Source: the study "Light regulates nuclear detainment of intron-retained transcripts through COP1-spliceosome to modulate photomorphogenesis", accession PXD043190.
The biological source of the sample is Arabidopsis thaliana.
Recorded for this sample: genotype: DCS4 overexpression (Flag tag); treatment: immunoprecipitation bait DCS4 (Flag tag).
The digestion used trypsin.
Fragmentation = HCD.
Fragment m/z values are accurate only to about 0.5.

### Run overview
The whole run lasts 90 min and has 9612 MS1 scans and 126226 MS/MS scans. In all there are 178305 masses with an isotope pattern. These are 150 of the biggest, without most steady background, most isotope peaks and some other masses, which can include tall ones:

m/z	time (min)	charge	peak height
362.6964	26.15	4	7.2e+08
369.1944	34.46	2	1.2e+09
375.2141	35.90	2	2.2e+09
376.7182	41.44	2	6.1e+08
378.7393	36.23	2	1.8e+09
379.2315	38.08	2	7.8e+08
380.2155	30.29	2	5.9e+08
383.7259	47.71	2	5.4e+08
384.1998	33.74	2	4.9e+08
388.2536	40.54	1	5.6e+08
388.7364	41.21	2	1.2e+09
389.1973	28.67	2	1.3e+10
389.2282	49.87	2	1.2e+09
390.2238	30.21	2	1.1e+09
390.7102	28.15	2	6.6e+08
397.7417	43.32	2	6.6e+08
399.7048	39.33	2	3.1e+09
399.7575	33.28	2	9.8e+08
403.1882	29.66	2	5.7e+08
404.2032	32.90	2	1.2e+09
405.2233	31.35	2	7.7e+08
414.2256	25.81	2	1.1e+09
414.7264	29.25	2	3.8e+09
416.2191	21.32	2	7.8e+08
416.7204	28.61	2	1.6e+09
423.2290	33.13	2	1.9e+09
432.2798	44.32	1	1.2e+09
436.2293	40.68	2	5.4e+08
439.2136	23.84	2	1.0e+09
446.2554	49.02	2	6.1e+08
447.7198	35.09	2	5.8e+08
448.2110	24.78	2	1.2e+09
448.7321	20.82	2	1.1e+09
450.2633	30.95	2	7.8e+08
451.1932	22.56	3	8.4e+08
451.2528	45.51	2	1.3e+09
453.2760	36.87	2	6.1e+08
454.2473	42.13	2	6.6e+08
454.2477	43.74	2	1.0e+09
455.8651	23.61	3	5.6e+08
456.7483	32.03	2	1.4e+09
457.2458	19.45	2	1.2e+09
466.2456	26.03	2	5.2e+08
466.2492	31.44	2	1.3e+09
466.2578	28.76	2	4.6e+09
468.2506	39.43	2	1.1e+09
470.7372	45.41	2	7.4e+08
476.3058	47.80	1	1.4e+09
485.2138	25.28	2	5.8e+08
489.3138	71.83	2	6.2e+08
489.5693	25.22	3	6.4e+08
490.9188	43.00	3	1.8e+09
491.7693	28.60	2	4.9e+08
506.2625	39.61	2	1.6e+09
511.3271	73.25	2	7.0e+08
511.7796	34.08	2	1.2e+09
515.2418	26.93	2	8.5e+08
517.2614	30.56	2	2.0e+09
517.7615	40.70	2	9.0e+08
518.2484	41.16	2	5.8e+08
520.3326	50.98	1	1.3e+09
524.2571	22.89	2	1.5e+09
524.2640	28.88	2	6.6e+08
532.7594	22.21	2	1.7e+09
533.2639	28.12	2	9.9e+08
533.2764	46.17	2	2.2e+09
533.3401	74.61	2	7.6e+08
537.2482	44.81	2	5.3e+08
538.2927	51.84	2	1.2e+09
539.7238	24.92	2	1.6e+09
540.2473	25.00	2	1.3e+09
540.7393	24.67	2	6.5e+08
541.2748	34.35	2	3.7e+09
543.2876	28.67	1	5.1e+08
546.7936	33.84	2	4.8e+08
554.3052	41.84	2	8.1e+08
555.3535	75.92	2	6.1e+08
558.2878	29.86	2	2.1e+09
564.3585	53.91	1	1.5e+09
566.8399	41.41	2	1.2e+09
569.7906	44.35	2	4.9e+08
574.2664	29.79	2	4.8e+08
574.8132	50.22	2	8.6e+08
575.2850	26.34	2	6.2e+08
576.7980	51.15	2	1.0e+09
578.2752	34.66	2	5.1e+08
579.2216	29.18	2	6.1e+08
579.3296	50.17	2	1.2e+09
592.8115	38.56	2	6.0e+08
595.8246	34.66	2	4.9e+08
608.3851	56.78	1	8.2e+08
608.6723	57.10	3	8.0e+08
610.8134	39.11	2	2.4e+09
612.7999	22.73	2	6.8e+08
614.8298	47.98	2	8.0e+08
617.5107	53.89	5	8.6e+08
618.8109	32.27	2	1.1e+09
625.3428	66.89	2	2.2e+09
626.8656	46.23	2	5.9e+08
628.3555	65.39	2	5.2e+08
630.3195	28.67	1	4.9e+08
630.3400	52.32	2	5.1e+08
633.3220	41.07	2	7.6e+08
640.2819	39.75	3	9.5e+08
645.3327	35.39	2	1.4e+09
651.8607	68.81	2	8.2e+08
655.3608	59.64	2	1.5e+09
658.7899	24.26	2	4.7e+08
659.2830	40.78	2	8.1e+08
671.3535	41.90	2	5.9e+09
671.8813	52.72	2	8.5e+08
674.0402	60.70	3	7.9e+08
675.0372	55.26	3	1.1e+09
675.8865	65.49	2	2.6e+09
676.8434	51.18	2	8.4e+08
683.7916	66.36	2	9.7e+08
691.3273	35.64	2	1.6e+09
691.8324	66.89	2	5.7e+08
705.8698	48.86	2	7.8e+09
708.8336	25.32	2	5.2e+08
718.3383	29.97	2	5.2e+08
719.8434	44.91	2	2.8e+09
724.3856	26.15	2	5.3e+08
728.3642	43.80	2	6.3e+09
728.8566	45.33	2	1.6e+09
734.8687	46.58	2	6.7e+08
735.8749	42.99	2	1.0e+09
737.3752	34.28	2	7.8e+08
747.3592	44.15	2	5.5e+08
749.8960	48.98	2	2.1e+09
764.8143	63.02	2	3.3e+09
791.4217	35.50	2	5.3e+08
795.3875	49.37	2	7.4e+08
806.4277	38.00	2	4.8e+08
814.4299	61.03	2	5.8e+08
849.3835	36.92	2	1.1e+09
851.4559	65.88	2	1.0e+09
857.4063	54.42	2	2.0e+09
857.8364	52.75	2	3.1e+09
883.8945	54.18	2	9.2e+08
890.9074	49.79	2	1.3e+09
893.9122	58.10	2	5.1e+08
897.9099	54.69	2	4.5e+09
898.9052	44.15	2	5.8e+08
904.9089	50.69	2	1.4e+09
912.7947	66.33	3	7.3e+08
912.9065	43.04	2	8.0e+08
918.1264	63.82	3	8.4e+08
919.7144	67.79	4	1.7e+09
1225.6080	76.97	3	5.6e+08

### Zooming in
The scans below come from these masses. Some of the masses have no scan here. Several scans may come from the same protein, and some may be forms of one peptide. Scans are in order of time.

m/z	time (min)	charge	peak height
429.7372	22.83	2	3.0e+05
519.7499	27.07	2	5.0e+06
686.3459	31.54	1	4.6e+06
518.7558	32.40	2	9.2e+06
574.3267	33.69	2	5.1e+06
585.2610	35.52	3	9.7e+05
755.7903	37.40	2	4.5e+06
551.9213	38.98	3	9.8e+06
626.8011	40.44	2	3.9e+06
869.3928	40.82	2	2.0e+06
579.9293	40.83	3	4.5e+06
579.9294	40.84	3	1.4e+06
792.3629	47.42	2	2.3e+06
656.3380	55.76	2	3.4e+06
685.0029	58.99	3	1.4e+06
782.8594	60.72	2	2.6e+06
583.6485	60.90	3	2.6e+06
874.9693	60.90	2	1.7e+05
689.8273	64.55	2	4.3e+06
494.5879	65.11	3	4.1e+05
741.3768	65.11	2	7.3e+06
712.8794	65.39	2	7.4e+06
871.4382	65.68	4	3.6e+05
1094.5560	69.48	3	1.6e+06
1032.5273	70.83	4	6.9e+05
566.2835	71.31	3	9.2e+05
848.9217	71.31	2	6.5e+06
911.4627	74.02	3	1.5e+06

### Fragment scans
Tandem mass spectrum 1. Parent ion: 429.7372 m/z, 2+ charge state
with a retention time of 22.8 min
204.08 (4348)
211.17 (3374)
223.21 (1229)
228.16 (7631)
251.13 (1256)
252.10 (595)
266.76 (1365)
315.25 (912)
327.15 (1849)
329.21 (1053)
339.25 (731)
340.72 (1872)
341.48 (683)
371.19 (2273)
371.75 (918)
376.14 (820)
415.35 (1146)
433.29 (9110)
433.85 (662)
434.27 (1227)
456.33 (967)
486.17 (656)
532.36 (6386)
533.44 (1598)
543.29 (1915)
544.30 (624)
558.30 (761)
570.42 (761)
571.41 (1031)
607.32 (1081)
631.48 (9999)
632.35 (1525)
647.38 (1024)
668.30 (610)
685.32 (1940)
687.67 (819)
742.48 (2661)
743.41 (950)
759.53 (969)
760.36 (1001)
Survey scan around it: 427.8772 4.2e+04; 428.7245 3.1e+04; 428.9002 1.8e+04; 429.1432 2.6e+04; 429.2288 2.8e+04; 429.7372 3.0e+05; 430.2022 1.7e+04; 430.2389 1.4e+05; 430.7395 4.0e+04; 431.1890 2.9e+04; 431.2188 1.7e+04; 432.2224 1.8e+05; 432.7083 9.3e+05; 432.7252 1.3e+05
What each peak is:
204.08: y2 +GK
376.14: y4 +GD
433.29: y5 +G
532.36: y6 +V
266.76: y6^2
631.48: y7 +V
759.53: y8 +Q
228.16: b2 +VQ
327.15: b3 +V
415.35: y5-H2O
742.48: y8-NH3
211.17: b2-NH3
533.44: y6 iso1
632.35: y7 iso1
743.41: y8-NH3 iso1
Putative peptide: VQVVGGDGK
Reliability: 0.99
Protein: At1g07750/F24B9_13 (At1g07750, Q9LQQ3)

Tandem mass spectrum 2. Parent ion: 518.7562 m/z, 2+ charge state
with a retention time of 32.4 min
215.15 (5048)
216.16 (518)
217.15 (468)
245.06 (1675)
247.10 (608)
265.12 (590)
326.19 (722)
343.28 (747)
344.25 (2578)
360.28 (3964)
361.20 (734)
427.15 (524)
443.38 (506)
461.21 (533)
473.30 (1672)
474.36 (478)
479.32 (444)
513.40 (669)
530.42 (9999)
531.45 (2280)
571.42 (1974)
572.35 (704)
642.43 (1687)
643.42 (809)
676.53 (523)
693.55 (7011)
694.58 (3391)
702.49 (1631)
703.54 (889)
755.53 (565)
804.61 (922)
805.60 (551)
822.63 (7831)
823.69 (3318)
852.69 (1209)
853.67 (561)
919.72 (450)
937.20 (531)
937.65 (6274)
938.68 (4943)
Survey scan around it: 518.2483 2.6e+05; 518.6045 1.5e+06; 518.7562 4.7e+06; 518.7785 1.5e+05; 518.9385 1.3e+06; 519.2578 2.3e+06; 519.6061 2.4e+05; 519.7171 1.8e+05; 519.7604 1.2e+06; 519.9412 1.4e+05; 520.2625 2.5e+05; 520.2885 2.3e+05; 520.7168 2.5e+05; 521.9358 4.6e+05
What each peak is:
360.28: y3 +GQR
473.30: y4 +L
530.42: y5 +G
693.55: y6 +Y
822.63: y7 +E
937.65: y8 +D
215.15: b2 +VD
344.25: b3 +E
343.28: y3-NH3
513.40: y5-NH3
676.53: y6-NH3
804.61: y7-H2O
919.72: y8-H2O
326.19: b3-H2O
479.32: a4
361.20: y3 iso1
474.36: y4 iso1
531.45: y5 iso1
694.58: y6 iso1
823.69: y7 iso1
Putative peptide: VDEYGLGQR
Reliability: 0.99
Protein: Coatomer subunit gamma (At4g34450, Q0WW26)

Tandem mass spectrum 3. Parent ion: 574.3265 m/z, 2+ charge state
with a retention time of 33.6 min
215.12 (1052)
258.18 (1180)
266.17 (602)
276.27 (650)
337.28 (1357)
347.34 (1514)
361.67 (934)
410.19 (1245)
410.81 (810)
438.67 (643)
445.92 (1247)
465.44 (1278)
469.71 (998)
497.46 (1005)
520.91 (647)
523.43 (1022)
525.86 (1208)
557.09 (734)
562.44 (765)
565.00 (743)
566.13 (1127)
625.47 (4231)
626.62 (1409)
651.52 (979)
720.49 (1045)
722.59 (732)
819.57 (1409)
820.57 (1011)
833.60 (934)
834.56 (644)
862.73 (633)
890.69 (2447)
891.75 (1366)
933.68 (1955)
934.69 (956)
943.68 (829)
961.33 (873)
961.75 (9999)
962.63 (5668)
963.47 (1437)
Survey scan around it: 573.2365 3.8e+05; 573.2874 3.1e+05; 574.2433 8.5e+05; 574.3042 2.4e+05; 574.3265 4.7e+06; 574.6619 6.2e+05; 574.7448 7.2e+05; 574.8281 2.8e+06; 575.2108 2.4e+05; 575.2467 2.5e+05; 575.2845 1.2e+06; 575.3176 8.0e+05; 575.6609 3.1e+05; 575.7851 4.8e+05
What each peak is:
258.18: y3 +APA
523.43: y6 +PPA
651.52: y8 +GA
497.46: b5
625.47: b7 +GA
722.59: b8 +P
819.57: b9 +P
890.69: b10 +A
445.92: b10^2
961.75: b11 +A
943.68: b11-H2O
520.91: b12-H2O^2
862.73: a10
933.68: a11
626.62: b7 iso1
891.75: b10 iso1
962.63: b11 iso1
Putative peptide: KPTGLGAPPAAPA
Reliability: 0.98
Protein: Coatomer subunit gamma (At4g34450, Q0WW26)

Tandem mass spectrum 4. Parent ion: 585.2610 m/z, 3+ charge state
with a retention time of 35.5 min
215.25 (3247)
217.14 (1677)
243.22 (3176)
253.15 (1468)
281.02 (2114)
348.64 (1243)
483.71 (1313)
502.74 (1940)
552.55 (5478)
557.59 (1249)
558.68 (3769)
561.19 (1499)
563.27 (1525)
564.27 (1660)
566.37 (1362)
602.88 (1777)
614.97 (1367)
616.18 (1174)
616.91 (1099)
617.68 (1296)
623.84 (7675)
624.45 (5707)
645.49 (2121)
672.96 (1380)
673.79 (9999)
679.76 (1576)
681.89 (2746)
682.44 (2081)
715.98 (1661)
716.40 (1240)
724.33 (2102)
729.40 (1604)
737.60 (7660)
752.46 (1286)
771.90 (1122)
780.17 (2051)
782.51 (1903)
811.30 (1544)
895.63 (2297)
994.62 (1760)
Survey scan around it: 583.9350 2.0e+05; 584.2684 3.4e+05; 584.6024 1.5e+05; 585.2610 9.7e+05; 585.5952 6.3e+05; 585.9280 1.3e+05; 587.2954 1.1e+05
What each peak is:
281.02: y2 +M[Oxidation]D
243.22: b2 +IE
782.51: b7
895.63: b8 +I
994.62: b9 +V
566.37: b10^2 +H
623.84: b11^2 +D
673.79: b12^2 +V
737.60: b13^2 +Q
811.30: b14^2 +M[Oxidation]
557.59: b10-H2O^2
614.97: b11-H2O^2
215.25: a2
Putative peptide: IETGHEDIVHDVQM[Oxidation]D
Reliability: 0.99
Protein: Protein transport protein SEC13 homolog B (SEC13B, O64740)

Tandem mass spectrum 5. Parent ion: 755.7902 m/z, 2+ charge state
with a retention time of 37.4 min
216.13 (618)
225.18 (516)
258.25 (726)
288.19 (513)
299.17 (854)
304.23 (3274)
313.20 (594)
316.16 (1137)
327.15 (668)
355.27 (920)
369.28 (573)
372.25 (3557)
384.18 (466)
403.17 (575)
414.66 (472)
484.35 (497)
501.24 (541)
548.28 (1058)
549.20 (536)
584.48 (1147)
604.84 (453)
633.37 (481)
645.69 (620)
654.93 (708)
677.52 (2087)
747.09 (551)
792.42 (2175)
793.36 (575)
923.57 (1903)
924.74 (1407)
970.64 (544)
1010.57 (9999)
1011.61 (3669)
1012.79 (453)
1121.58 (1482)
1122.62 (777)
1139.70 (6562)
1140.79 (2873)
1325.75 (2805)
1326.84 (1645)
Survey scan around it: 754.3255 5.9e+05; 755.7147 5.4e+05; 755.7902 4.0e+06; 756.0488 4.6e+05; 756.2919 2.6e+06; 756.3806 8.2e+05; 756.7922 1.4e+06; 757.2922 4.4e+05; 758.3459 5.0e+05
What each peak is:
304.23: y2 +ER
548.28: y4 +ED
677.52: y5 +E
792.42: y6 +D
923.57: y7 +M
1010.57: y8 +S
1139.70: y9 +E
1325.75: y10 +W
372.25: b3 +NAW
501.24: b4 +E
1121.58: y9-H2O
355.27: b3-NH3
484.35: b4-NH3
747.09: prec-H2O^2
793.36: y6 iso1
924.74: y7 iso1
1011.61: y8 iso1
1140.79: y9 iso1
1326.84: y10 iso1
Putative peptide: NAWESMDEEDER
Reliability: 0.99
Protein: Coatomer subunit gamma (At4g34450, Q0WW26)

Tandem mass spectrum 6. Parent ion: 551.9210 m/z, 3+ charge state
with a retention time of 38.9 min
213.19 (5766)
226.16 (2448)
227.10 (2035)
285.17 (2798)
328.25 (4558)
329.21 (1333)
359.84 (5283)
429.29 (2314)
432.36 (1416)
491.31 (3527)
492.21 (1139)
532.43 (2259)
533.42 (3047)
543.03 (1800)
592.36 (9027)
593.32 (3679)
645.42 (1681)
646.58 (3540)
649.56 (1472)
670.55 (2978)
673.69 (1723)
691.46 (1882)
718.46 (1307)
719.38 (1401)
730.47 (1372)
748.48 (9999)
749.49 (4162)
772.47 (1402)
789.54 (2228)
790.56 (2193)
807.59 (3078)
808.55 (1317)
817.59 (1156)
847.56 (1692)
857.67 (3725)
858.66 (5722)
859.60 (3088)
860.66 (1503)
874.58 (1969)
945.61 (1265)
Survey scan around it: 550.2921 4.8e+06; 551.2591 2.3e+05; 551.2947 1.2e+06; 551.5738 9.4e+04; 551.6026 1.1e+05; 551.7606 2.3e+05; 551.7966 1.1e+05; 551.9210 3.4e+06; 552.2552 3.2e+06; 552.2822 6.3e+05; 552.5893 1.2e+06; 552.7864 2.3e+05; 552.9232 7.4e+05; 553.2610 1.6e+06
What each peak is: nothing assigned
Putative peptide: none found

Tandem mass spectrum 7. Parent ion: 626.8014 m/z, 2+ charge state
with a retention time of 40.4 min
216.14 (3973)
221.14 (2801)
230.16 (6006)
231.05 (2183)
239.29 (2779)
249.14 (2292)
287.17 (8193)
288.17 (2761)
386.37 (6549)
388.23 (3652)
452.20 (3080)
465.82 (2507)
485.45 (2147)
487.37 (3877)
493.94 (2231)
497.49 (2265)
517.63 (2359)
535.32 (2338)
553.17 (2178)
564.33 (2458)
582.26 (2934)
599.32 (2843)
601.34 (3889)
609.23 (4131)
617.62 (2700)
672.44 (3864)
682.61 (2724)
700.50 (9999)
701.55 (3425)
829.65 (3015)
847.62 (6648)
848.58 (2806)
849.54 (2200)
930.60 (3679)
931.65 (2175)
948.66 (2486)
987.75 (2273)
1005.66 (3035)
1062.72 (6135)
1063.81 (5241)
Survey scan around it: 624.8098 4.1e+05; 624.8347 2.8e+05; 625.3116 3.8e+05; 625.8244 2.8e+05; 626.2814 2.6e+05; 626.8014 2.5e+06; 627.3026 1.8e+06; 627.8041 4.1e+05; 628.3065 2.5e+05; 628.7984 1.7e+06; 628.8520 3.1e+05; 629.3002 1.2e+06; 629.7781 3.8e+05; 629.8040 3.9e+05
What each peak is:
249.14: b2 +TF
386.37: b3 +H
487.37: b4 +T
601.34: b6 +GG
700.50: b7 +V
847.62: b8 +F
948.66: b9 +T
1005.66: b10 +G
1062.72: b11 +G
535.32: y6-H2O
493.94: y11-H2O^2
930.60: b9-H2O
221.14: a2
701.55: b7 iso1
848.58: b8 iso1
931.65: b9-H2O iso1
1063.81: b11 iso1
Putative peptide: TFHTGGVFTGGTA
Reliability: 0.99
Protein: DNA-directed RNA polymerase subunit beta'' (rpoC2, P56764)

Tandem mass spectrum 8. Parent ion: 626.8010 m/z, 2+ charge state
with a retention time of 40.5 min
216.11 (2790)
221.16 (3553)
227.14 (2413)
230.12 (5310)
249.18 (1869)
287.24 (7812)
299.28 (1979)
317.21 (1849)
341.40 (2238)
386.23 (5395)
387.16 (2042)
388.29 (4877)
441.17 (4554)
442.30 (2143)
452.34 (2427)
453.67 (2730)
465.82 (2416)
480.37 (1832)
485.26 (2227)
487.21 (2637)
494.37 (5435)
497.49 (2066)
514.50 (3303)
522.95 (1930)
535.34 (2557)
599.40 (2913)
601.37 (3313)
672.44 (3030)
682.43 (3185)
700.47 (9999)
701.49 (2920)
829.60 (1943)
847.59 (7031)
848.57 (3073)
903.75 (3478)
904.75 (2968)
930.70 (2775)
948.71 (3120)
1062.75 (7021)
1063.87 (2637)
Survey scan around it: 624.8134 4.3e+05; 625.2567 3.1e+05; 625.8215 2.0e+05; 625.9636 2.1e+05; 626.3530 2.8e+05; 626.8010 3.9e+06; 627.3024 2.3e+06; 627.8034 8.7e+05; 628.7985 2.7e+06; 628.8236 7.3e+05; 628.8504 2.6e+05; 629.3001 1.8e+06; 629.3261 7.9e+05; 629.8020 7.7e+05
Same precursor as scan 7 and at about the same time. The peaks in common include that scan's b2, b3, b4, b6, b7, b8, b9 and b11.
What each peak is:
249.18: b2 +TF
386.23: b3 +H
487.21: b4 +T
601.37: b6 +GG
700.47: b7 +V
847.59: b8 +F
948.71: b9 +T
1062.75: b11 +GG
535.34: y6-H2O
682.43: b7-H2O
829.60: b8-H2O
930.70: b9-H2O
221.16: a2
701.49: b7 iso1
848.57: b8 iso1
1063.87: b11 iso1
Putative peptide: TFHTGGVFTGGTA
Reliability: 0.99
Protein: DNA-directed RNA polymerase subunit beta'' (rpoC2, P56764)

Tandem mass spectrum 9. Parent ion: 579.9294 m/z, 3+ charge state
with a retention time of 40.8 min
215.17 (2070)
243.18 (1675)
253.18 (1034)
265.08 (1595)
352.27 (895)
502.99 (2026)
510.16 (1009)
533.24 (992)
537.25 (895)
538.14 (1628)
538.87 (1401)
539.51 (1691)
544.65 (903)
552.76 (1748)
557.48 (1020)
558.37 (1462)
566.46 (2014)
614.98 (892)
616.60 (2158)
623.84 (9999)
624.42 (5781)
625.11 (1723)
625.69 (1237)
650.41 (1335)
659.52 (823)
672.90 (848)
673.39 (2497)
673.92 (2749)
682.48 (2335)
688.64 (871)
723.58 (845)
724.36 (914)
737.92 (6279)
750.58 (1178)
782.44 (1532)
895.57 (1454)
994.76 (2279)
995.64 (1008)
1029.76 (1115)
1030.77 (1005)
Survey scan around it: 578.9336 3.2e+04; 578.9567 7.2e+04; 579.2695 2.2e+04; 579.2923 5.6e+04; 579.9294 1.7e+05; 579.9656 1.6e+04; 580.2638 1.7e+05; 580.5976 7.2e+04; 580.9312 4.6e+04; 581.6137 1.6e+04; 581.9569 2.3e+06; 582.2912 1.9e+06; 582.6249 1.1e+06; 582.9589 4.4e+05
Compared with scan 4, this peptide measures about 15.99 Da lighter. The peaks in common include scan 4's b2, b7, b8, b10^2, b11^2 and b12^2. Moved by the same mass: that scan's y2 to 265.08.
What each peak is:
265.08: y2 +MD
243.18: b2 +IE
538.14: b5 +TGH
782.44: b7 +ED
895.57: b8 +I
566.46: b10^2 +VH
623.84: b11^2 +D
673.39: b12^2 +V
557.48: b10-H2O^2
614.98: b11-H2O^2
215.17: a2
Putative peptide: IETGHEDIVHDVQMD
Reliability: 0.99
Protein: Protein transport protein SEC13 homolog B (SEC13B, O64740)

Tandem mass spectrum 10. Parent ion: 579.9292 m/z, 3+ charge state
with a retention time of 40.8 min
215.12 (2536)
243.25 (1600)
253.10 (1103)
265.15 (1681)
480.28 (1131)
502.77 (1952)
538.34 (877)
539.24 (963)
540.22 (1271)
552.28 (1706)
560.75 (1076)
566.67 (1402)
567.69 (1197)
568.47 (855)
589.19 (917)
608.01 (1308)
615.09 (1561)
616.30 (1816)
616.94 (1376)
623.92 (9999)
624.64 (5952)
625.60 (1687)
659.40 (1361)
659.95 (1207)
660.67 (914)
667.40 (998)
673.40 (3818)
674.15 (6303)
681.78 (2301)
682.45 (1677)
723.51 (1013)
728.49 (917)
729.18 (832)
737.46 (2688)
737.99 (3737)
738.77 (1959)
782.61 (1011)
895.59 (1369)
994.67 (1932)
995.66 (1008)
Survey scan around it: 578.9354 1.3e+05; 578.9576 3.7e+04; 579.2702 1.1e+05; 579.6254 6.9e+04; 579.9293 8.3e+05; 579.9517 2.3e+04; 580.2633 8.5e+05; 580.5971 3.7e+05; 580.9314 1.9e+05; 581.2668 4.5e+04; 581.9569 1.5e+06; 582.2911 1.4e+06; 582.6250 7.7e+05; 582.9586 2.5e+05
The same precursor as scan 9 and at about the same time. Recurring here: that scan's b2, b5, b7, b8, b10^2, b11^2, b12^2 and y2.
What each peak is:
265.15: y2 +MD
243.25: b2 +IE
538.34: b5 +TGH
667.40: b6 +E
782.61: b7 +D
895.59: b8 +I
994.67: b9 +V
566.67: b10^2 +H
623.92: b11^2 +D
673.40: b12^2 +V
737.46: b13^2 +Q
615.09: b11-H2O^2
728.49: b13-H2O^2
215.12: a2
995.66: b9 iso1
Putative peptide: IETGHEDIVHDVQMD
Reliability: 0.99
Protein: Protein transport protein SEC13 homolog B (SEC13B, O64740)

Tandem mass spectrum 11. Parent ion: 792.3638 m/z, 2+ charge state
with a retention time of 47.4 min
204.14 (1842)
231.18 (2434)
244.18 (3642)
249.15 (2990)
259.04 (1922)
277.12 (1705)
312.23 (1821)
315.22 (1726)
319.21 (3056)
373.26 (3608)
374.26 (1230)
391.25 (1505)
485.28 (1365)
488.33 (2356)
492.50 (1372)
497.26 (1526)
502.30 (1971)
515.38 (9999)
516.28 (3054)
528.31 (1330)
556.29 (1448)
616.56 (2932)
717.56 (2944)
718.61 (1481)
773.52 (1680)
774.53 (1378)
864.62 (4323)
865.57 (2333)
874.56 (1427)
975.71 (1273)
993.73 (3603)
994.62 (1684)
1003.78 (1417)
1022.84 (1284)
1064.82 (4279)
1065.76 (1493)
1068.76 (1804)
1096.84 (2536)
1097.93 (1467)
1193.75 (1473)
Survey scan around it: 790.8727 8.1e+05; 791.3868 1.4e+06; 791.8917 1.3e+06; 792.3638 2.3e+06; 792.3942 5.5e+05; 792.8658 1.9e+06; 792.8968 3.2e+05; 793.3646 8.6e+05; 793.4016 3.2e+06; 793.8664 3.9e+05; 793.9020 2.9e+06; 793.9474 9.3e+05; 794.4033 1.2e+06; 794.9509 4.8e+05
What each peak is:
204.14: y2 +GK
319.21: y3 +D
515.38: y5 +PV
616.56: y6 +T
717.56: y7 +T
864.62: y8 +F
993.73: y9 +E
1064.82: y10 +A
1193.75: y11 +E
277.12: b2 +EF
391.25: b3 +N
975.71: y9-H2O
373.26: b3-H2O
502.30: b4-H2O
249.15: a2
492.50: a4
516.28: y5 iso1
718.61: y7 iso1
865.57: y8 iso1
994.62: y9 iso1
1065.76: y10 iso1
Putative peptide: EFNEAEFTTPVDGK
Reliability: 0.99
Protein: Myosin-6 (XI-2, Q9LKB9)

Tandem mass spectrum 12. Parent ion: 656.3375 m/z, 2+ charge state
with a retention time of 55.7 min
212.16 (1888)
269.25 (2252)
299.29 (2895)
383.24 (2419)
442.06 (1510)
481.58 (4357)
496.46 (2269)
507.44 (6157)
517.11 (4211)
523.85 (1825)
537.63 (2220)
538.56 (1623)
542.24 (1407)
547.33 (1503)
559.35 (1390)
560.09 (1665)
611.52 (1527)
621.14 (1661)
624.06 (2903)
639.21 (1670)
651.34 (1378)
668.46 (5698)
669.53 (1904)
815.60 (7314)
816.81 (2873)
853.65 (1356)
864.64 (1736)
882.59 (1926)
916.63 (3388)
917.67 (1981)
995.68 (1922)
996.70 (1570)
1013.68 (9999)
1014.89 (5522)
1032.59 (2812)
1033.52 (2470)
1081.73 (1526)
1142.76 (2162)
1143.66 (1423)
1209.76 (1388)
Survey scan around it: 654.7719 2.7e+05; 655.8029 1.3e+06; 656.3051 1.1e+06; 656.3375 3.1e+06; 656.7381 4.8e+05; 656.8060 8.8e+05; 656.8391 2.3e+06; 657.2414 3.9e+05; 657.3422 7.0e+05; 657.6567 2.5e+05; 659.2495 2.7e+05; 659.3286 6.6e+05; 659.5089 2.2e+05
What each peak is:
269.25: y2 +HL
383.24: y3 +N
496.46: y4 +L
611.52: y5 +D
668.46: y6 +G
815.60: y7 +F
916.63: y8 +T
1013.68: y9 +P
507.44: y9^2
299.29: b3 +LAN
995.68: y9-H2O
669.53: y6 iso1
917.67: y8 iso1
Putative peptide: LANPTFGDLNHL
Reliability: 0.99
Protein: Tubulin beta-4 chain (TUBB4, P24636) (or a close relative)

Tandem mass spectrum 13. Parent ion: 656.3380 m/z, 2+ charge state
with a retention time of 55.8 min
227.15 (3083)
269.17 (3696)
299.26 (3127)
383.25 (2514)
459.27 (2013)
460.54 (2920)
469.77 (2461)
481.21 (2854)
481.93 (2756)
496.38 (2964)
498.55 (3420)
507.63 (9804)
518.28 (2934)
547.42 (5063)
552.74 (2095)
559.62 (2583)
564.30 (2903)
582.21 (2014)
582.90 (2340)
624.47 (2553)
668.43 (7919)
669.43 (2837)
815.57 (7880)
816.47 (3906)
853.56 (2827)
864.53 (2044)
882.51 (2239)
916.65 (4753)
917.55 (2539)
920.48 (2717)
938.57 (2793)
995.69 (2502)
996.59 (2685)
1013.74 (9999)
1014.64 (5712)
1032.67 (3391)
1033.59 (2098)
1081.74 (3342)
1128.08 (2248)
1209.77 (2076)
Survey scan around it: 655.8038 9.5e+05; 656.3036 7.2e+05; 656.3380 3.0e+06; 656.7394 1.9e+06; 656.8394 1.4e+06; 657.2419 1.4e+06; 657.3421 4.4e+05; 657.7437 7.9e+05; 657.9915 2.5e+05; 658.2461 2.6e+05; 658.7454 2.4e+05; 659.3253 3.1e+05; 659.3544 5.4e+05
Same precursor as scan 12 and at about the same time. The peaks in common include that scan's y2, y3, y4, y6, y7, y8, y9 and y9^2.
What each peak is:
269.17: y2 +HL
383.25: y3 +N
496.38: y4 +L
668.43: y6 +GD
815.57: y7 +F
916.65: y8 +T
1013.74: y9 +P
507.63: y9^2
564.30: y10^2 +N
299.26: b3 +LAN
996.59: y9-NH3
669.43: y6 iso1
917.55: y8 iso1
1014.64: y9 iso1
Putative peptide: LANPTFGDLNHL
Reliability: 0.99
Protein: Tubulin beta-4 chain (TUBB4, P24636) (or a close relative)

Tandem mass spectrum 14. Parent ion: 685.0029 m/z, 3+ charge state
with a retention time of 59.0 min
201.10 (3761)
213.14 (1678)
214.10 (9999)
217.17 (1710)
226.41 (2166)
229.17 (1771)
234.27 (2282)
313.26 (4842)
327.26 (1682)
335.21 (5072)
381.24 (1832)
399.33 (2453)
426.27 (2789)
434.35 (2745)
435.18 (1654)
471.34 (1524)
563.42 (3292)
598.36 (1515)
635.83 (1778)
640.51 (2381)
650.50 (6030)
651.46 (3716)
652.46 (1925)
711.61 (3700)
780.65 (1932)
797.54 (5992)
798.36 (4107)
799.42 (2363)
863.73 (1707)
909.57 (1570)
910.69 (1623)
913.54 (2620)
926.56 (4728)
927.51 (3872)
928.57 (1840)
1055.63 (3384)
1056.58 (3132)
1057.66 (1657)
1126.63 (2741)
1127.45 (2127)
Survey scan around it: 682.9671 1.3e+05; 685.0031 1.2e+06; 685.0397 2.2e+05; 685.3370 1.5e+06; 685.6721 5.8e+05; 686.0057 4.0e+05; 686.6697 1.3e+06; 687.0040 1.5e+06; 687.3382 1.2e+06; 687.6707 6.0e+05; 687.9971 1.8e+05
What each peak is:
234.27: y2 +SK
335.21: y3 +T
434.35: y4 +V
563.42: y5 +E
650.50: y6 +S
797.54: y7 +F
399.33: y7^2
926.56: y8 +E
1055.63: y9 +E
1126.63: y10 +A
214.10: b2 +VN
313.26: b3 +V
426.27: b4 +I
640.51: b6 +VD
711.61: b7 +A
910.69: b17^2
217.17: y2-NH3
909.57: b9-H2O or y8-NH3
1127.45: y10 iso1
Putative peptide: VNVIVDASEAEEFSEVTSK
Reliability: 0.99
Protein: Coatomer subunit gamma (At4g34450, Q0WW26)

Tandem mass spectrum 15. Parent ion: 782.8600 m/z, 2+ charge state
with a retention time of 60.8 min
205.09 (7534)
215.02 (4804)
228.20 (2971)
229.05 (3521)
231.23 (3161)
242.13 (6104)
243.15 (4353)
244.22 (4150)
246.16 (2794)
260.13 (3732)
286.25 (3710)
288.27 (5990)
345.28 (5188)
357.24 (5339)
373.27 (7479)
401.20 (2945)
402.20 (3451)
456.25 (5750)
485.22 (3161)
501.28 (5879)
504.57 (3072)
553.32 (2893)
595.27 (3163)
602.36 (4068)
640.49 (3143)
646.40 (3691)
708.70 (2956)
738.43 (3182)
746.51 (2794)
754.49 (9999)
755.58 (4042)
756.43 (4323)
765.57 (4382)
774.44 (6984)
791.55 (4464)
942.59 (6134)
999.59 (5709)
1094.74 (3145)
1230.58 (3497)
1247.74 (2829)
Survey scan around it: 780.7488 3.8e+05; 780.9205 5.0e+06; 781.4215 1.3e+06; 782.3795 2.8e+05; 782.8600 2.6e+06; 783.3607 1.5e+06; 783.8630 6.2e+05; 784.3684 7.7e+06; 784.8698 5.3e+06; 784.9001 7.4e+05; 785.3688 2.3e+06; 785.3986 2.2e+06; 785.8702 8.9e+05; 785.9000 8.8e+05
What each peak is:
205.09: y2 +AD
791.55: y8
260.13: b3 +DSG
373.27: b4 +L
501.28: b5 +Q
602.36: b6 +T
942.59: b10
999.59: b11 +G
1247.74: b13 +FT
401.20: y4-H2O
242.13: b3-H2O
756.43: b8-H2O
345.28: a4
746.51: a8
Putative peptide: DSGLQTGDPAGFTLAD
Reliability: 0.99
Protein: Photosystem I reaction center subunit psaK, chloroplastic (PSAK, Q9SUI5)

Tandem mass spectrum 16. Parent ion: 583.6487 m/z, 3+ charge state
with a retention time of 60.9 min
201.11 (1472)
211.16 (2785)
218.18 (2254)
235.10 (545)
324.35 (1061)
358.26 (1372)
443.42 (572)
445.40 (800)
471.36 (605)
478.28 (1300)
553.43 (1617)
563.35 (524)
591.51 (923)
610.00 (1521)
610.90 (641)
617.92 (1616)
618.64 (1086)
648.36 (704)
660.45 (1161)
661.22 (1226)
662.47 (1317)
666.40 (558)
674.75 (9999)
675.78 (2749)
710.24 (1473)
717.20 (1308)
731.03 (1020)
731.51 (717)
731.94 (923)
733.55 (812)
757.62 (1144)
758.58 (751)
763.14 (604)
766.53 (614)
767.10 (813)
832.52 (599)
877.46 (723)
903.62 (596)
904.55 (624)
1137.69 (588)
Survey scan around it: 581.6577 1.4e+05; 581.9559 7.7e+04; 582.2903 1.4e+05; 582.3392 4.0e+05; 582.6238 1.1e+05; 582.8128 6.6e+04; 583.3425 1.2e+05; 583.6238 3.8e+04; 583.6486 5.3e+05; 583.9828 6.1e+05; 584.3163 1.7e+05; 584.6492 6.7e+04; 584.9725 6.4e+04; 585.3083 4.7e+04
What each peak is:
218.18: y2 +AQ
211.16: b2 +IP
324.35: b3 +L
471.36: b4 +F
610.00: b12^2
674.75: b13^2 +E
731.03: b14^2 +I
766.53: b15^2 +A
201.11: y2-NH3
443.42: a4
757.62: b8 or b15-H2O^2
Putative peptide: IPLFSAAGLPHNEIAAQ
Reliability: 0.99
Protein: V-type proton ATPase subunit B2 (VHA-B2, Q9SZN1) (or a close relative)

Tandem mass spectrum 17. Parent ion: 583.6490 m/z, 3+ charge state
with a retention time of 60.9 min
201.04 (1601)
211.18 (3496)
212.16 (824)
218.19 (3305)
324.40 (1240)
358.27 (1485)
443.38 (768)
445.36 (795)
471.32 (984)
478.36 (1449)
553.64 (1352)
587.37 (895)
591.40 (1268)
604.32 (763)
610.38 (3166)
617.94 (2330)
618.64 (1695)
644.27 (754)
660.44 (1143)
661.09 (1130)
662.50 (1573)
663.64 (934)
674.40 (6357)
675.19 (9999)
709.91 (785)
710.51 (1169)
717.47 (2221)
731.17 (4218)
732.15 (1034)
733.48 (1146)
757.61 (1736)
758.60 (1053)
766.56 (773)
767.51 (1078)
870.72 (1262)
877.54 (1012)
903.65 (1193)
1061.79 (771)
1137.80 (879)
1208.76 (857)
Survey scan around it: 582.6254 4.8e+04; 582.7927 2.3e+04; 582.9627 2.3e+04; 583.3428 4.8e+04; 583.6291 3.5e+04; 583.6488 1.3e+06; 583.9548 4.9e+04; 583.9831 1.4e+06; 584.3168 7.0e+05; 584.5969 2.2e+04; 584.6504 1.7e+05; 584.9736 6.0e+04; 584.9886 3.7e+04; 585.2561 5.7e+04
The same precursor as scan 16 and at about the same time. Shared peaks include scan 16's b2, b3, b4, b13^2, b14^2, b15^2 and y2.
What each peak is:
218.19: y2 +AQ
211.18: b2 +IP
324.40: b3 +L
471.32: b4 +F
757.61: b8
870.72: b9 +L
674.40: b13^2
731.17: b14^2 +I
766.56: b15^2 +A
443.38: a4
758.60: b8 iso1
Putative peptide: IPLFSAAGLPHNEIAAQ
Reliability: 0.99
Protein: V-type proton ATPase subunit B2 (VHA-B2, Q9SZN1) (or a close relative)

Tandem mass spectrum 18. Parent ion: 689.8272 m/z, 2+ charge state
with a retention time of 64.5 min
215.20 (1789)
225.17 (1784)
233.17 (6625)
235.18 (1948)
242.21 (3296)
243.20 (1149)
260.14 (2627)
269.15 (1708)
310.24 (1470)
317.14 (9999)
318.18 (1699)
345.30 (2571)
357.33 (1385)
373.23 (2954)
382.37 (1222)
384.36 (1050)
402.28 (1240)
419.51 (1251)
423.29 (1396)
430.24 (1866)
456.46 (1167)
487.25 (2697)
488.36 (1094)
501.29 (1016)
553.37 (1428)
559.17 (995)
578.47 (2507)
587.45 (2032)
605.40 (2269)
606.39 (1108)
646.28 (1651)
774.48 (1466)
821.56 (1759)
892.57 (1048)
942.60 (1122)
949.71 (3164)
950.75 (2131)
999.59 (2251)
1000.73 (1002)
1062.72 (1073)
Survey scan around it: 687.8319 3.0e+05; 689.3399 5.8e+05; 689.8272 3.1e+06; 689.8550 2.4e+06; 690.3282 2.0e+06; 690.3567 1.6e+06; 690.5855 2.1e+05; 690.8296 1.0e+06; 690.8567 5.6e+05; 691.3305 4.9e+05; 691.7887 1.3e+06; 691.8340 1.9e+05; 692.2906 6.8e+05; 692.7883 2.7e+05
Compared with scan 15, the neutral mass is about 186.07 Da lighter. Recurring here: that scan's b3, b4, b5, b10 and b11. Moved by the same mass: scan 15's y8 to 605.40 (y6 here).
What each peak is:
233.17: y2 +TL
605.40: y6
260.14: b3 +DSG
373.23: b4 +L
501.29: b5 +Q
774.48: b8 +TGD
942.60: b10 +PA
999.59: b11 +G
215.20: y2-H2O
587.45: y6-H2O
242.21: b3-H2O
345.30: a4
606.39: y6 iso1
1000.73: b11 iso1
Putative peptide: DSGLQTGDPAGFTL
Reliability: 0.99
Protein: Photosystem I reaction center subunit psaK, chloroplastic (PSAK, Q9SUI5)

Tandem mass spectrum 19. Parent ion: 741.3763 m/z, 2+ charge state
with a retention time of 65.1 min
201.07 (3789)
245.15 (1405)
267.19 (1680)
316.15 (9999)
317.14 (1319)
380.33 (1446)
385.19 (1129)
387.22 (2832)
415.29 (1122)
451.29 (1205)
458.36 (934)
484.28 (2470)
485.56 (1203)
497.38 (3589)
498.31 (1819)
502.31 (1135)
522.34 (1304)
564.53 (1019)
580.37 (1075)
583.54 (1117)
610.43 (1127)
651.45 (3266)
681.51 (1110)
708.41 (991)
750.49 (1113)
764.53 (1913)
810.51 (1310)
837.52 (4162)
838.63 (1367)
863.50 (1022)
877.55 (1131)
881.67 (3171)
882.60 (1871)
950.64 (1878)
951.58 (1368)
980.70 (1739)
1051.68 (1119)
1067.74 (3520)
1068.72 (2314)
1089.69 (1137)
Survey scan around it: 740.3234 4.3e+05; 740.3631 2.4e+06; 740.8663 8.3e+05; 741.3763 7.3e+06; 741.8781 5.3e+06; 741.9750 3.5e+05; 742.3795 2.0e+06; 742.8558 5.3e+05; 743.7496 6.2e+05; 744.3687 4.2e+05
What each peak is:
497.38: y4
610.43: y5 +I
681.51: y6 +A
810.51: y7 +E
881.67: y8 +A
980.70: y9 +V
1067.74: y10 +S
201.07: b2 +AE
316.15: b3 +D
415.29: b4 +V
502.31: b5 +S
863.50: y8-H2O
484.28: b5-H2O
387.22: a4
882.60: y8 iso1
1068.72: y10 iso1
Putative peptide: AEDVSVAEAIHEIV
Reliability: 0.99
Protein: Coatomer subunit gamma (At4g34450, Q0WW26)

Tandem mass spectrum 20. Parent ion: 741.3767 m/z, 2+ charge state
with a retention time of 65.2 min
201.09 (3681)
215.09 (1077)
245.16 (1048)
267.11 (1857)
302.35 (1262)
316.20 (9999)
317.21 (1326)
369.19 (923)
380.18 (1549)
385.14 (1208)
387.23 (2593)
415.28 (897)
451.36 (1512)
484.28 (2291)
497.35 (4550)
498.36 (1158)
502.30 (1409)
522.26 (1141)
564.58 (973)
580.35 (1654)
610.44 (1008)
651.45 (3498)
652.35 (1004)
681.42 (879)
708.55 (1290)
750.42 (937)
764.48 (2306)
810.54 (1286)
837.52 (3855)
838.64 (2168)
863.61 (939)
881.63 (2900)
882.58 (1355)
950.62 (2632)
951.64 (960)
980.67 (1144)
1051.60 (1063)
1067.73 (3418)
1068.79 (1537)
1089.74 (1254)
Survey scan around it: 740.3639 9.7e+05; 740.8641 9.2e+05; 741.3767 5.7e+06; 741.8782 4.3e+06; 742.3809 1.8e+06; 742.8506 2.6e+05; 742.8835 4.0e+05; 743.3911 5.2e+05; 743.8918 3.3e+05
Same precursor as scan 19 and at about the same time. The peaks in common include scan 19's b5, y4, y5, y6, y7, y8, y9 and y10.
What each peak is:
497.35: y4
610.44: y5 +I
681.42: y6 +A
810.54: y7 +E
881.63: y8 +A
980.67: y9 +V
1067.73: y10 +S
201.09: b2 +AE
316.20: b3 +D
415.28: b4 +V
502.30: b5 +S
484.28: b5-H2O
387.23: a4
498.36: y4 iso1
882.58: y8 iso1
1068.79: y10 iso1
Putative peptide: AEDVSVAEAIHEIV
Reliability: 0.99
Protein: Coatomer subunit gamma (At4g34450, Q0WW26)

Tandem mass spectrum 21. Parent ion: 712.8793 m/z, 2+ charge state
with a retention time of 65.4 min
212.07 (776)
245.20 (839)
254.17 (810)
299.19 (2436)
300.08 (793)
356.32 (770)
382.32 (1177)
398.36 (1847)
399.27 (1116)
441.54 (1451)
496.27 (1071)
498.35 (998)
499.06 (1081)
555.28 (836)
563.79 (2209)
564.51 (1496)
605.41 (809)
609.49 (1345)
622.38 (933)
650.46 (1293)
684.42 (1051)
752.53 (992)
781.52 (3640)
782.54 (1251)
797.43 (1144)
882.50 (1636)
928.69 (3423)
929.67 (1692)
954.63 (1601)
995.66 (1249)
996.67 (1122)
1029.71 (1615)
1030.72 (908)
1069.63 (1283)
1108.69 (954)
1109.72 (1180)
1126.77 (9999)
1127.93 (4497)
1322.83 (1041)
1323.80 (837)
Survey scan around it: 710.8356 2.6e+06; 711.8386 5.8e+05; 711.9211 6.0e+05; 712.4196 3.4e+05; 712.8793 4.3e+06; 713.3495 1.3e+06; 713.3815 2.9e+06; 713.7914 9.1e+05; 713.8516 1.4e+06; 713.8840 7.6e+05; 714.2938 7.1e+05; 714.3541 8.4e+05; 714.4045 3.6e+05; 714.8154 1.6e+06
Relative to scan 13, the neutral mass is about 113.08 Da heavier. The peaks in common include scan 13's b3. Moved by the same mass: that scan's y2 to 382.32 (y3 here), y3 to 496.27 (y4 here), y4 to 609.49 (y5 here), y6 to 781.52 (y7 here), y7 to 928.69 (y8 here).
What each peak is:
245.20: y2 +LI
382.32: y3 +H
496.27: y4 +N
609.49: y5 +L
781.52: y7 +GD
928.69: y8 +F
1029.71: y9 +T
1126.77: y10 +P
563.79: y10^2
299.19: b3 +LAN
1108.69: y10-H2O
1109.72: y10-NH3
684.42: b7-NH3
782.54: y7 iso1
1030.72: y9 iso1
1127.93: y10 iso1
Putative peptide: LANPTFGDLNHLI
Reliability: 0.99
Protein: Tubulin beta-4 chain (TUBB4, P24636) (or a close relative)

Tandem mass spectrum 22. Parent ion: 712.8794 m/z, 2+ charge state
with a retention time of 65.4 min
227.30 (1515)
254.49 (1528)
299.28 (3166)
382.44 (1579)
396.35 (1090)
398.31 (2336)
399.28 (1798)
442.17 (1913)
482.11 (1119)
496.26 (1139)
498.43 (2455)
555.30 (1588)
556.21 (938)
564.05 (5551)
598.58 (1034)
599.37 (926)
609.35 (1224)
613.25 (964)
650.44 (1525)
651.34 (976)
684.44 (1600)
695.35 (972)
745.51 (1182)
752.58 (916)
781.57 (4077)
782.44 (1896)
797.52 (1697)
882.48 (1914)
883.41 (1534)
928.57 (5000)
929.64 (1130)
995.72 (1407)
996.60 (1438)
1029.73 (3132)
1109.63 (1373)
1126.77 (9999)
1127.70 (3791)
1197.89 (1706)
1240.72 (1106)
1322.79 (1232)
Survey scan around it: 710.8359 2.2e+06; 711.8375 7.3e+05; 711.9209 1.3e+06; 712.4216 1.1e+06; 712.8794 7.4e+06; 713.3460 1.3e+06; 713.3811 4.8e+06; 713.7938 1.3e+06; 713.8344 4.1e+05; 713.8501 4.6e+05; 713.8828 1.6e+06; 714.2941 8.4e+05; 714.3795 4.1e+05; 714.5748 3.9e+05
Same precursor as scan 21 and at about the same time. The peaks in common include that scan's b3, y3, y7, y8, y9, y10 and y10^2.
What each peak is:
382.44: y3 +HLI
781.57: y7
928.57: y8 +F
1029.73: y9 +T
1126.77: y10 +P
564.05: y10^2
1240.72: y11 +N
299.28: b3 +LAN
396.35: b4 +P
929.64: b9
227.30: y2-H2O
1109.63: y10-NH3
684.44: b7-NH3
782.44: y7 iso1
1127.70: y10 iso1
Putative peptide: LANPTFGDLNHLI
Reliability: 0.99
Protein: Tubulin beta-4 chain (TUBB4, P24636) (or a close relative)

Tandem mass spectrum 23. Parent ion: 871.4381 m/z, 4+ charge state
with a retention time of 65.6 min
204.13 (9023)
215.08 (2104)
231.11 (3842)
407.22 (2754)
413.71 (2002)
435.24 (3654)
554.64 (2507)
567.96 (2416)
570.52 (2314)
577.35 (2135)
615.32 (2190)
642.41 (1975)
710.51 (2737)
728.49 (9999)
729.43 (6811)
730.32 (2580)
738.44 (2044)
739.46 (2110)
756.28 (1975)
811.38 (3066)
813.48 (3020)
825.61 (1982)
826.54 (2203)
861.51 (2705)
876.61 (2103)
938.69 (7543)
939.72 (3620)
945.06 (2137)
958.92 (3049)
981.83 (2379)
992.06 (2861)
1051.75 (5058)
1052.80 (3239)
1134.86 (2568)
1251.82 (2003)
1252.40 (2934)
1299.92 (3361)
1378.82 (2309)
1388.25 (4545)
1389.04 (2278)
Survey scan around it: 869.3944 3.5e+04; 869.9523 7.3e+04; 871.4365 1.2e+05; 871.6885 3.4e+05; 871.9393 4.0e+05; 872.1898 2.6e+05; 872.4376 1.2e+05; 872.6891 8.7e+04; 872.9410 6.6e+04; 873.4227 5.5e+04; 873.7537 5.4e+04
What each peak is:
204.13: y2 +GQ
710.51: y6
981.83: y9 +LTG
615.32: b6
728.49: b7 +I
825.61: b8 +P
413.71: b8^2
938.69: b9 +I
1051.75: b10 +L
577.35: b11^2 +T
1299.92: b12 +M[Oxidation]
756.28: b14^2 +PN
813.48: b15^2 +D
1251.82: b23^2
1134.86: b11-H2O
939.72: b9 iso1
1052.80: b10 iso1
Putative peptide: KGSITQIPILTM[Oxidation]PNDDITHPTPDLTGYITEGQ
Reliability: 0.90
Protein: V-type proton ATPase subunit B2 (VHA-B2, Q9SZN1) (or a close relative)

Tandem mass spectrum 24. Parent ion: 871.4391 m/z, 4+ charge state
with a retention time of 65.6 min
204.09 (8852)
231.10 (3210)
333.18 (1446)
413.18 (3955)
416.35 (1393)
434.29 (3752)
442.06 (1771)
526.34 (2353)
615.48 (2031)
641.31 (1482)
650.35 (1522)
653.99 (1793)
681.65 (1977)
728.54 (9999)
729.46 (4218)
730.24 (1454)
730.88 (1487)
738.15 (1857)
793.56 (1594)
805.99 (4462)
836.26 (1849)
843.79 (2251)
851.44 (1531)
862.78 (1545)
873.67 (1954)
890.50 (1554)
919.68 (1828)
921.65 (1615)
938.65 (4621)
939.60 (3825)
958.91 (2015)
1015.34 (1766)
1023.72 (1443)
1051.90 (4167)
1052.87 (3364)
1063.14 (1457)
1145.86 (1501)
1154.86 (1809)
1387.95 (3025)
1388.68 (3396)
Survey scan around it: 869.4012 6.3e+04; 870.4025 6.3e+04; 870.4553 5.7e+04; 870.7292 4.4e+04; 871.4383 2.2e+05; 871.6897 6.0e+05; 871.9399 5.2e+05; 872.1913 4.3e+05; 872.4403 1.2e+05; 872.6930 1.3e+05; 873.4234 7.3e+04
Same precursor as scan 23 and at about the same time. Shared peaks include scan 23's b6, b7, b9, b10 and y2.
What each peak is:
204.09: y2 +GQ
333.18: y3 +E
434.29: y4 +T
615.48: b6
728.54: b7 +I
413.18: b8^2 +P
938.65: b9 +I
1051.90: b10 +L
526.34: b10^2
650.35: b12^2 +TM[Oxidation]
1145.86: b21^2
416.35: y4-H2O
851.44: y8-NH3
921.65: b9-NH3
1023.72: a10
729.46: b7 iso1
1052.87: b10 iso1
Putative peptide: KGSITQIPILTM[Oxidation]PNDDITHPTPDLTGYITEGQ
Reliability: 0.90
Protein: V-type proton ATPase subunit B2 (VHA-B2, Q9SZN1) (or a close relative)

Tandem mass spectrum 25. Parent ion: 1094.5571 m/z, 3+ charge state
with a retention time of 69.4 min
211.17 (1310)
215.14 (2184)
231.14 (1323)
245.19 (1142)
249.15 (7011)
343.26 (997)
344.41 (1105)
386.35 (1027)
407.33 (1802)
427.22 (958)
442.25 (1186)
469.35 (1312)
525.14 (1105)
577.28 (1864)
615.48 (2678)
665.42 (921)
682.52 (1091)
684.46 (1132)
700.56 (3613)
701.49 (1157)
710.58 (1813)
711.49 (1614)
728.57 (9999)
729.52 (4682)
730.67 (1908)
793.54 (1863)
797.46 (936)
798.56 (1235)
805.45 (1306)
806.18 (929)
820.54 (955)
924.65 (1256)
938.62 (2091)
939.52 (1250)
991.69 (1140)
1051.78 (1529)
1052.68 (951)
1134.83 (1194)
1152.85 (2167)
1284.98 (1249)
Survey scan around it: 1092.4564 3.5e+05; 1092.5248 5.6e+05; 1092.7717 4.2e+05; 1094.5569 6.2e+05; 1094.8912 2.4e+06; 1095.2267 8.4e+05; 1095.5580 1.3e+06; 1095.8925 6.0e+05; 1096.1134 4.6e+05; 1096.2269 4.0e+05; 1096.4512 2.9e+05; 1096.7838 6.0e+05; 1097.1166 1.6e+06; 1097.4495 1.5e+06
Against scan 23, the neutral mass is about 201.07 Da lighter. The peaks in common include that scan's b6, b7, b9, b10 and b11^2.
What each peak is:
249.15: y2 +TE
386.35: b4
615.48: b6 +TQ
728.57: b7 +I
938.62: b9 +PI
1051.78: b10 +L
1152.85: b11 +T
577.28: b11^2
805.45: b15^2
231.14: y2-H2O
665.42: y6-H2O
469.35: b5-H2O
710.58: b7-H2O
1134.83: b11-H2O
245.19: a3
700.56: a7
729.52: b7 iso1
939.52: b9 iso1
1052.68: b10 iso1
Putative peptide: KGSITQIPILTMPNDDITHPTPDLTGYITE
Reliability: 0.90
Protein: V-type proton ATPase subunit B2 (VHA-B2, Q9SZN1) (or a close relative)

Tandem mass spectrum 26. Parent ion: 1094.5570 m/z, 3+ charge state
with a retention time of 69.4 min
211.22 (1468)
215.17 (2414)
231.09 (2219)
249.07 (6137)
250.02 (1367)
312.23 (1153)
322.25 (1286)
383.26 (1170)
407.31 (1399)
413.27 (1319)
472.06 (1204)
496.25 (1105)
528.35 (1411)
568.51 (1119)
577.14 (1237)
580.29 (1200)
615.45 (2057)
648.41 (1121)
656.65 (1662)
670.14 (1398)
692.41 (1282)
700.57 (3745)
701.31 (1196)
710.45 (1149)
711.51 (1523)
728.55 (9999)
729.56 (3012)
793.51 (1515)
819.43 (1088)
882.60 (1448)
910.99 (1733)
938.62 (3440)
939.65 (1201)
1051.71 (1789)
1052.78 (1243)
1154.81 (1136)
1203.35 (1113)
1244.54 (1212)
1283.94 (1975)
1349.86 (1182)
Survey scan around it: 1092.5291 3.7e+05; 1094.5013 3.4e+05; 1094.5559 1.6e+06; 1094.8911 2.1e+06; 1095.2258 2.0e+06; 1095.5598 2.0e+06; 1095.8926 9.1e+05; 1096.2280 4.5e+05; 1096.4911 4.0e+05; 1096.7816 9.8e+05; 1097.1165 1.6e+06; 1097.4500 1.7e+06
The same precursor as scan 25 and at about the same time. Recurring here: that scan's b6, b7, b9, b10, b11^2 and y2.
What each peak is:
249.07: y2 +TE
615.45: b6
728.55: b7 +I
413.27: b8^2 +P
938.62: b9 +I
1051.71: b10 +L
577.14: b11^2 +T
1283.94: b12 +M
231.09: y2-H2O
710.45: b7-H2O
711.51: b7-NH3
700.57: a7
729.56: b7 iso1
939.65: b9 iso1
1052.78: b10 iso1
Putative peptide: KGSITQIPILTMPNDDITHPTPDLTGYITE
Reliability: 0.90
Protein: V-type proton ATPase subunit B2 (VHA-B2, Q9SZN1) (or a close relative)

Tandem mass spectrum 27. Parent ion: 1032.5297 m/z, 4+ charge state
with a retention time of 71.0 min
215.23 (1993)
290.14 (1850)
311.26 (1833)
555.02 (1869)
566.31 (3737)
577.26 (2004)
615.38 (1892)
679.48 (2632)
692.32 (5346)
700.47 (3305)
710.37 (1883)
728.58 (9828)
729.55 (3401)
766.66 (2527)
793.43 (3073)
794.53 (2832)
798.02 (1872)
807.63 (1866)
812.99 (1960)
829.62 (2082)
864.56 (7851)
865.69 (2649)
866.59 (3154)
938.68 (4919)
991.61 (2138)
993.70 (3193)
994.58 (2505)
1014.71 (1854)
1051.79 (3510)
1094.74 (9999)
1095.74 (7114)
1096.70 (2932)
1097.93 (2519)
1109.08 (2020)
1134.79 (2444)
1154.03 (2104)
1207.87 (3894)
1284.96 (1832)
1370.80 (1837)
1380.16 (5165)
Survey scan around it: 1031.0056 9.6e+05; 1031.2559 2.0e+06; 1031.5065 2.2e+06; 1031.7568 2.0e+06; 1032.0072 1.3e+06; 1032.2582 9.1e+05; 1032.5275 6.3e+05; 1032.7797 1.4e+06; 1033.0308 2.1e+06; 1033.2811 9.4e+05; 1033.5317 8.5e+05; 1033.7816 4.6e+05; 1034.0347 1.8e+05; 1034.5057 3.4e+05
Against scan 25, this peptide measures about 845.44 Da heavier. The peaks in common include scan 25's b6, b7, b9, b10 and b11^2. Moved by the same mass: scan 25's y2 to 1094.74 (y9 here).
What each peak is:
290.14: y2 +DR
566.31: y4 +YI
679.48: y5 +I
864.56: y7 +GQ
993.70: y8 +E
1094.74: y9 +T
1207.87: y10 +I
1370.80: y11 +Y
615.38: b6
728.58: b7 +I
938.68: b9 +PI
1051.79: b10 +L
577.26: b11^2 +T
829.62: b23^3
1134.79: b11-H2O
807.63: y6 or b8-H2O
729.55: b7 iso1
865.69: y7 iso1
994.58: y8 iso1
1095.74: y9 iso1
Putative peptide: KGSITQIPILTMPNDDITHPTPDLTGYITEGQIYIDR
Reliability: 0.90
Protein: V-type proton ATPase subunit B2 (VHA-B2, Q9SZN1) (or a close relative)

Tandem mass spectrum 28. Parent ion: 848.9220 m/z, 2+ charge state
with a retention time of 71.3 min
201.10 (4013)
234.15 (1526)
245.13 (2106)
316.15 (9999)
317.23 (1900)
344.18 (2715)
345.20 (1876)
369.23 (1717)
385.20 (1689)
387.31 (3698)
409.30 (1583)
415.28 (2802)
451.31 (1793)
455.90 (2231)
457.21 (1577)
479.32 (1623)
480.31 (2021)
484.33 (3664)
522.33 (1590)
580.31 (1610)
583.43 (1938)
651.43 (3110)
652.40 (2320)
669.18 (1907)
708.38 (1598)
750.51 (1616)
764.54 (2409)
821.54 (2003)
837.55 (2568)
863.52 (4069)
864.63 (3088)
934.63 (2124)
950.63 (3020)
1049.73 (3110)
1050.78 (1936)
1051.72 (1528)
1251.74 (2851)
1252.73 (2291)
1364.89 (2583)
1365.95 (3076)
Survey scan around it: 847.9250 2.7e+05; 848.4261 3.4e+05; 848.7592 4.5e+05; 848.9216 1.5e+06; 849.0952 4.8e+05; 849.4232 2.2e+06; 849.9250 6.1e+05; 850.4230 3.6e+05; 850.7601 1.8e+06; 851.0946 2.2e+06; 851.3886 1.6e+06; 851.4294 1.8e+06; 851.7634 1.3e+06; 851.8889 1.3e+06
Relative to scan 20, the neutral mass is about 215.09 Da heavier. The peaks in common include that scan's b2, b3 and b4.
What each peak is:
234.15: y3 +ASG
201.10: b2 +AE
316.15: b3 +D
415.28: b4 +V
1251.74: b12
1364.89: b13 +I
484.33: b5-H2O
583.43: b6-H2O
387.31: a4
1252.73: b12 iso1
Putative peptide: AEDVSVAEAIHEIVASG
Reliability: 0.90
Protein: Coatomer subunit gamma (At4g34450, Q0WW26)

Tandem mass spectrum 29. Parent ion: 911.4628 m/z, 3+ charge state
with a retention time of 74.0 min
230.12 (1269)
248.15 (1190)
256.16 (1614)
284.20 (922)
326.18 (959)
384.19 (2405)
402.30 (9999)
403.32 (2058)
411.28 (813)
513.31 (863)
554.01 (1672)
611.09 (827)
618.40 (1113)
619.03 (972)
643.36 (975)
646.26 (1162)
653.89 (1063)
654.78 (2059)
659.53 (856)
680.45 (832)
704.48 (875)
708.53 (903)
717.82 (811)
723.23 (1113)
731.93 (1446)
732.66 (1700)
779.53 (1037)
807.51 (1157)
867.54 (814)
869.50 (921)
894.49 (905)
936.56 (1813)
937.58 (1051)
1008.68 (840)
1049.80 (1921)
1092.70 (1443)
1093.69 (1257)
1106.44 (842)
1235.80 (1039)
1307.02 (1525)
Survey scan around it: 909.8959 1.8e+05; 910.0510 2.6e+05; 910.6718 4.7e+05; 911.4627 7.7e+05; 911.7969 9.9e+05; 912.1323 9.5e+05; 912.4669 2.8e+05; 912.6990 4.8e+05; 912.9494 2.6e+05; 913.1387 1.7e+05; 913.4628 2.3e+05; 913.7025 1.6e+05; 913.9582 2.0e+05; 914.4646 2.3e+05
What each peak is:
248.15: y2 +TQ
402.30: y4 +PG
708.53: b7
807.51: b8 +V
936.56: b9 +E
1049.80: b10 +L
554.01: b11^2 +G
1235.80: b12 +E
618.40: b12^2
653.89: b13^2 +A
731.93: b15^2 +VG
513.31: y5-H2O
723.23: b15-H2O^2
1092.70: b23-H2O^2
680.45: a7
779.53: b16-H2O^2 or a8
403.32: y4 iso1
937.58: b9 iso1
Putative peptide: SPTHGDLVELGEAVGIIAGQSIGEPGTQ
Reliability: 0.90
Protein: DNA-directed RNA polymerase subunit beta'' (rpoC2, P56764)

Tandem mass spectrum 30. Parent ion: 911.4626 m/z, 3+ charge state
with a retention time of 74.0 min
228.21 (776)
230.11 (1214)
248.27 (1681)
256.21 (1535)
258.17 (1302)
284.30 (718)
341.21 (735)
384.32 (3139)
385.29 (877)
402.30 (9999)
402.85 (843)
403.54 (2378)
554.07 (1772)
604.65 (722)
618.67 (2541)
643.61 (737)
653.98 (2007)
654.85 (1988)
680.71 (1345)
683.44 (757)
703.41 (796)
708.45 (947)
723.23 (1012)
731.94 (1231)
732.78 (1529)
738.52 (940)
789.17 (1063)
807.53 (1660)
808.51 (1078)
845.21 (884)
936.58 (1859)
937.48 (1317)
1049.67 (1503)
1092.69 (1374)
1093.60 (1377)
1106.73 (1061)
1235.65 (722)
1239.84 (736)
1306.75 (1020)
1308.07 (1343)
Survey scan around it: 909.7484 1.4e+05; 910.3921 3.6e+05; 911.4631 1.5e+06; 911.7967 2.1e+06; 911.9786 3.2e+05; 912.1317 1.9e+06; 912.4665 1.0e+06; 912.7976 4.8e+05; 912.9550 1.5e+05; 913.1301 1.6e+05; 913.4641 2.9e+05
The same precursor as scan 29 and at about the same time. Shared peaks include scan 29's b10, b11^2, b12, b12^2, b13^2, b15^2, y2 and y4.
What each peak is:
248.27: y2 +TQ
402.30: y4 +PG
708.45: b7
807.53: b8 +V
936.58: b9 +E
1049.67: b10 +L
1106.73: b11 +G
554.07: b11^2
1235.65: b12 +E
618.67: b12^2
1306.75: b13 +A
653.98: b13^2
703.41: b14^2 +V
731.94: b15^2 +G
845.21: b17^2 +II
384.32: y4-H2O
683.44: y7-H2O
723.23: b15-H2O^2
1092.69: b23-H2O^2
258.17: a3
808.51: b8 iso1
937.48: b9 iso1
Putative peptide: SPTHGDLVELGEAVGIIAGQSIGEPGTQ
Reliability: 0.90
Protein: DNA-directed RNA polymerase subunit beta'' (rpoC2, P56764)

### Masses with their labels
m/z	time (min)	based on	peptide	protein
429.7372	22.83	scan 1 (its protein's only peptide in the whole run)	VQVVGGDGK	At1g07750/F24B9_13 (Q9LQQ3) (rests on one peptide)
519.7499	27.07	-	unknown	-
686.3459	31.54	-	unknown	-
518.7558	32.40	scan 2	VDEYGLGQR	At4g34450
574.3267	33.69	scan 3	KPTGLGAPPAAPA	At4g34450
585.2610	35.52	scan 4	IETGHEDIVHDVQM[Oxidation]D	SEC13B
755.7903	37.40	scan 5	NAWESMDEEDER	At4g34450
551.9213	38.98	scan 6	unknown	-
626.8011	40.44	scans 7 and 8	TFHTGGVFTGGTA	rpoC2
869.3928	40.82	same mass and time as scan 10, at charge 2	IETGHEDIVHDVQMD	SEC13B
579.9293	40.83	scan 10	IETGHEDIVHDVQMD	SEC13B
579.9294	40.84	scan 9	IETGHEDIVHDVQMD	SEC13B
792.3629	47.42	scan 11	EFNEAEFTTPVDGK	XI-2
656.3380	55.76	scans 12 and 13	LANPTFGDLNHL	TUBB4 (or a close relative)
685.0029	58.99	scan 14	VNVIVDASEAEEFSEVTSK	At4g34450
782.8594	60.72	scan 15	DSGLQTGDPAGFTLAD	PSAK
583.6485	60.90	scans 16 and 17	IPLFSAAGLPHNEIAAQ	VHA-B2 (or a close relative)
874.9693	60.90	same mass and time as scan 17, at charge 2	IPLFSAAGLPHNEIAAQ	VHA-B2 (or a close relative)
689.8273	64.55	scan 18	DSGLQTGDPAGFTL	PSAK
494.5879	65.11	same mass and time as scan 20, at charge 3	AEDVSVAEAIHEIV	At4g34450
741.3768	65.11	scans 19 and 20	AEDVSVAEAIHEIV	At4g34450
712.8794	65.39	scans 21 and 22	LANPTFGDLNHLI	TUBB4 (or a close relative)
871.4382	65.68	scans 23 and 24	KGSITQIPILTM[Oxidation]PNDDITHPTPDLTGYITEGQ	VHA-B2 (or a close relative)
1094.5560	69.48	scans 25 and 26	KGSITQIPILTMPNDDITHPTPDLTGYITE	VHA-B2 (or a close relative)
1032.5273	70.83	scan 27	KGSITQIPILTMPNDDITHPTPDLTGYITEGQIYIDR	VHA-B2 (or a close relative)
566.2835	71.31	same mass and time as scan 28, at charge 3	AEDVSVAEAIHEIVASG	At4g34450
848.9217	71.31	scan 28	AEDVSVAEAIHEIVASG	At4g34450
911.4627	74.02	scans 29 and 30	SPTHGDLVELGEAVGIIAGQSIGEPGTQ	rpoC2

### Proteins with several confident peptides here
- Scans 2, 3, 5, 14, 19, 20 and 28: 6 peptides of Coatomer subunit gamma (At4g34450, Q0WW26). These scans cover residues 604-616, 685-703, 782-802 and 870-886 of its 886 residues.
- Scans 7, 8, 29 and 30: 2 peptides of DNA-directed RNA polymerase subunit beta'' (rpoC2, P56764). These scans cover residues 307-334 and 339-351 of its 1376 residues.
- Scans 12, 13, 21 and 22: 2 peptides of Tubulin beta-4 chain (TUBB4, P24636). These scans cover residues 217-229 of its 444 residues. Each could also come from a close relative.
- Scans 15 and 18: 2 peptides of Photosystem I reaction center subunit psaK, chloroplastic (PSAK, Q9SUI5). These scans cover residues 90-105 of its 130 residues.
- Scans 16, 17, 23, 24, 25, 26 and 27: 4 peptides of V-type proton ATPase subunit B2 (VHA-B2, Q9SZN1). These scans cover residues 162-178 and 322-358 of its 487 residues. Each could also come from a close relative.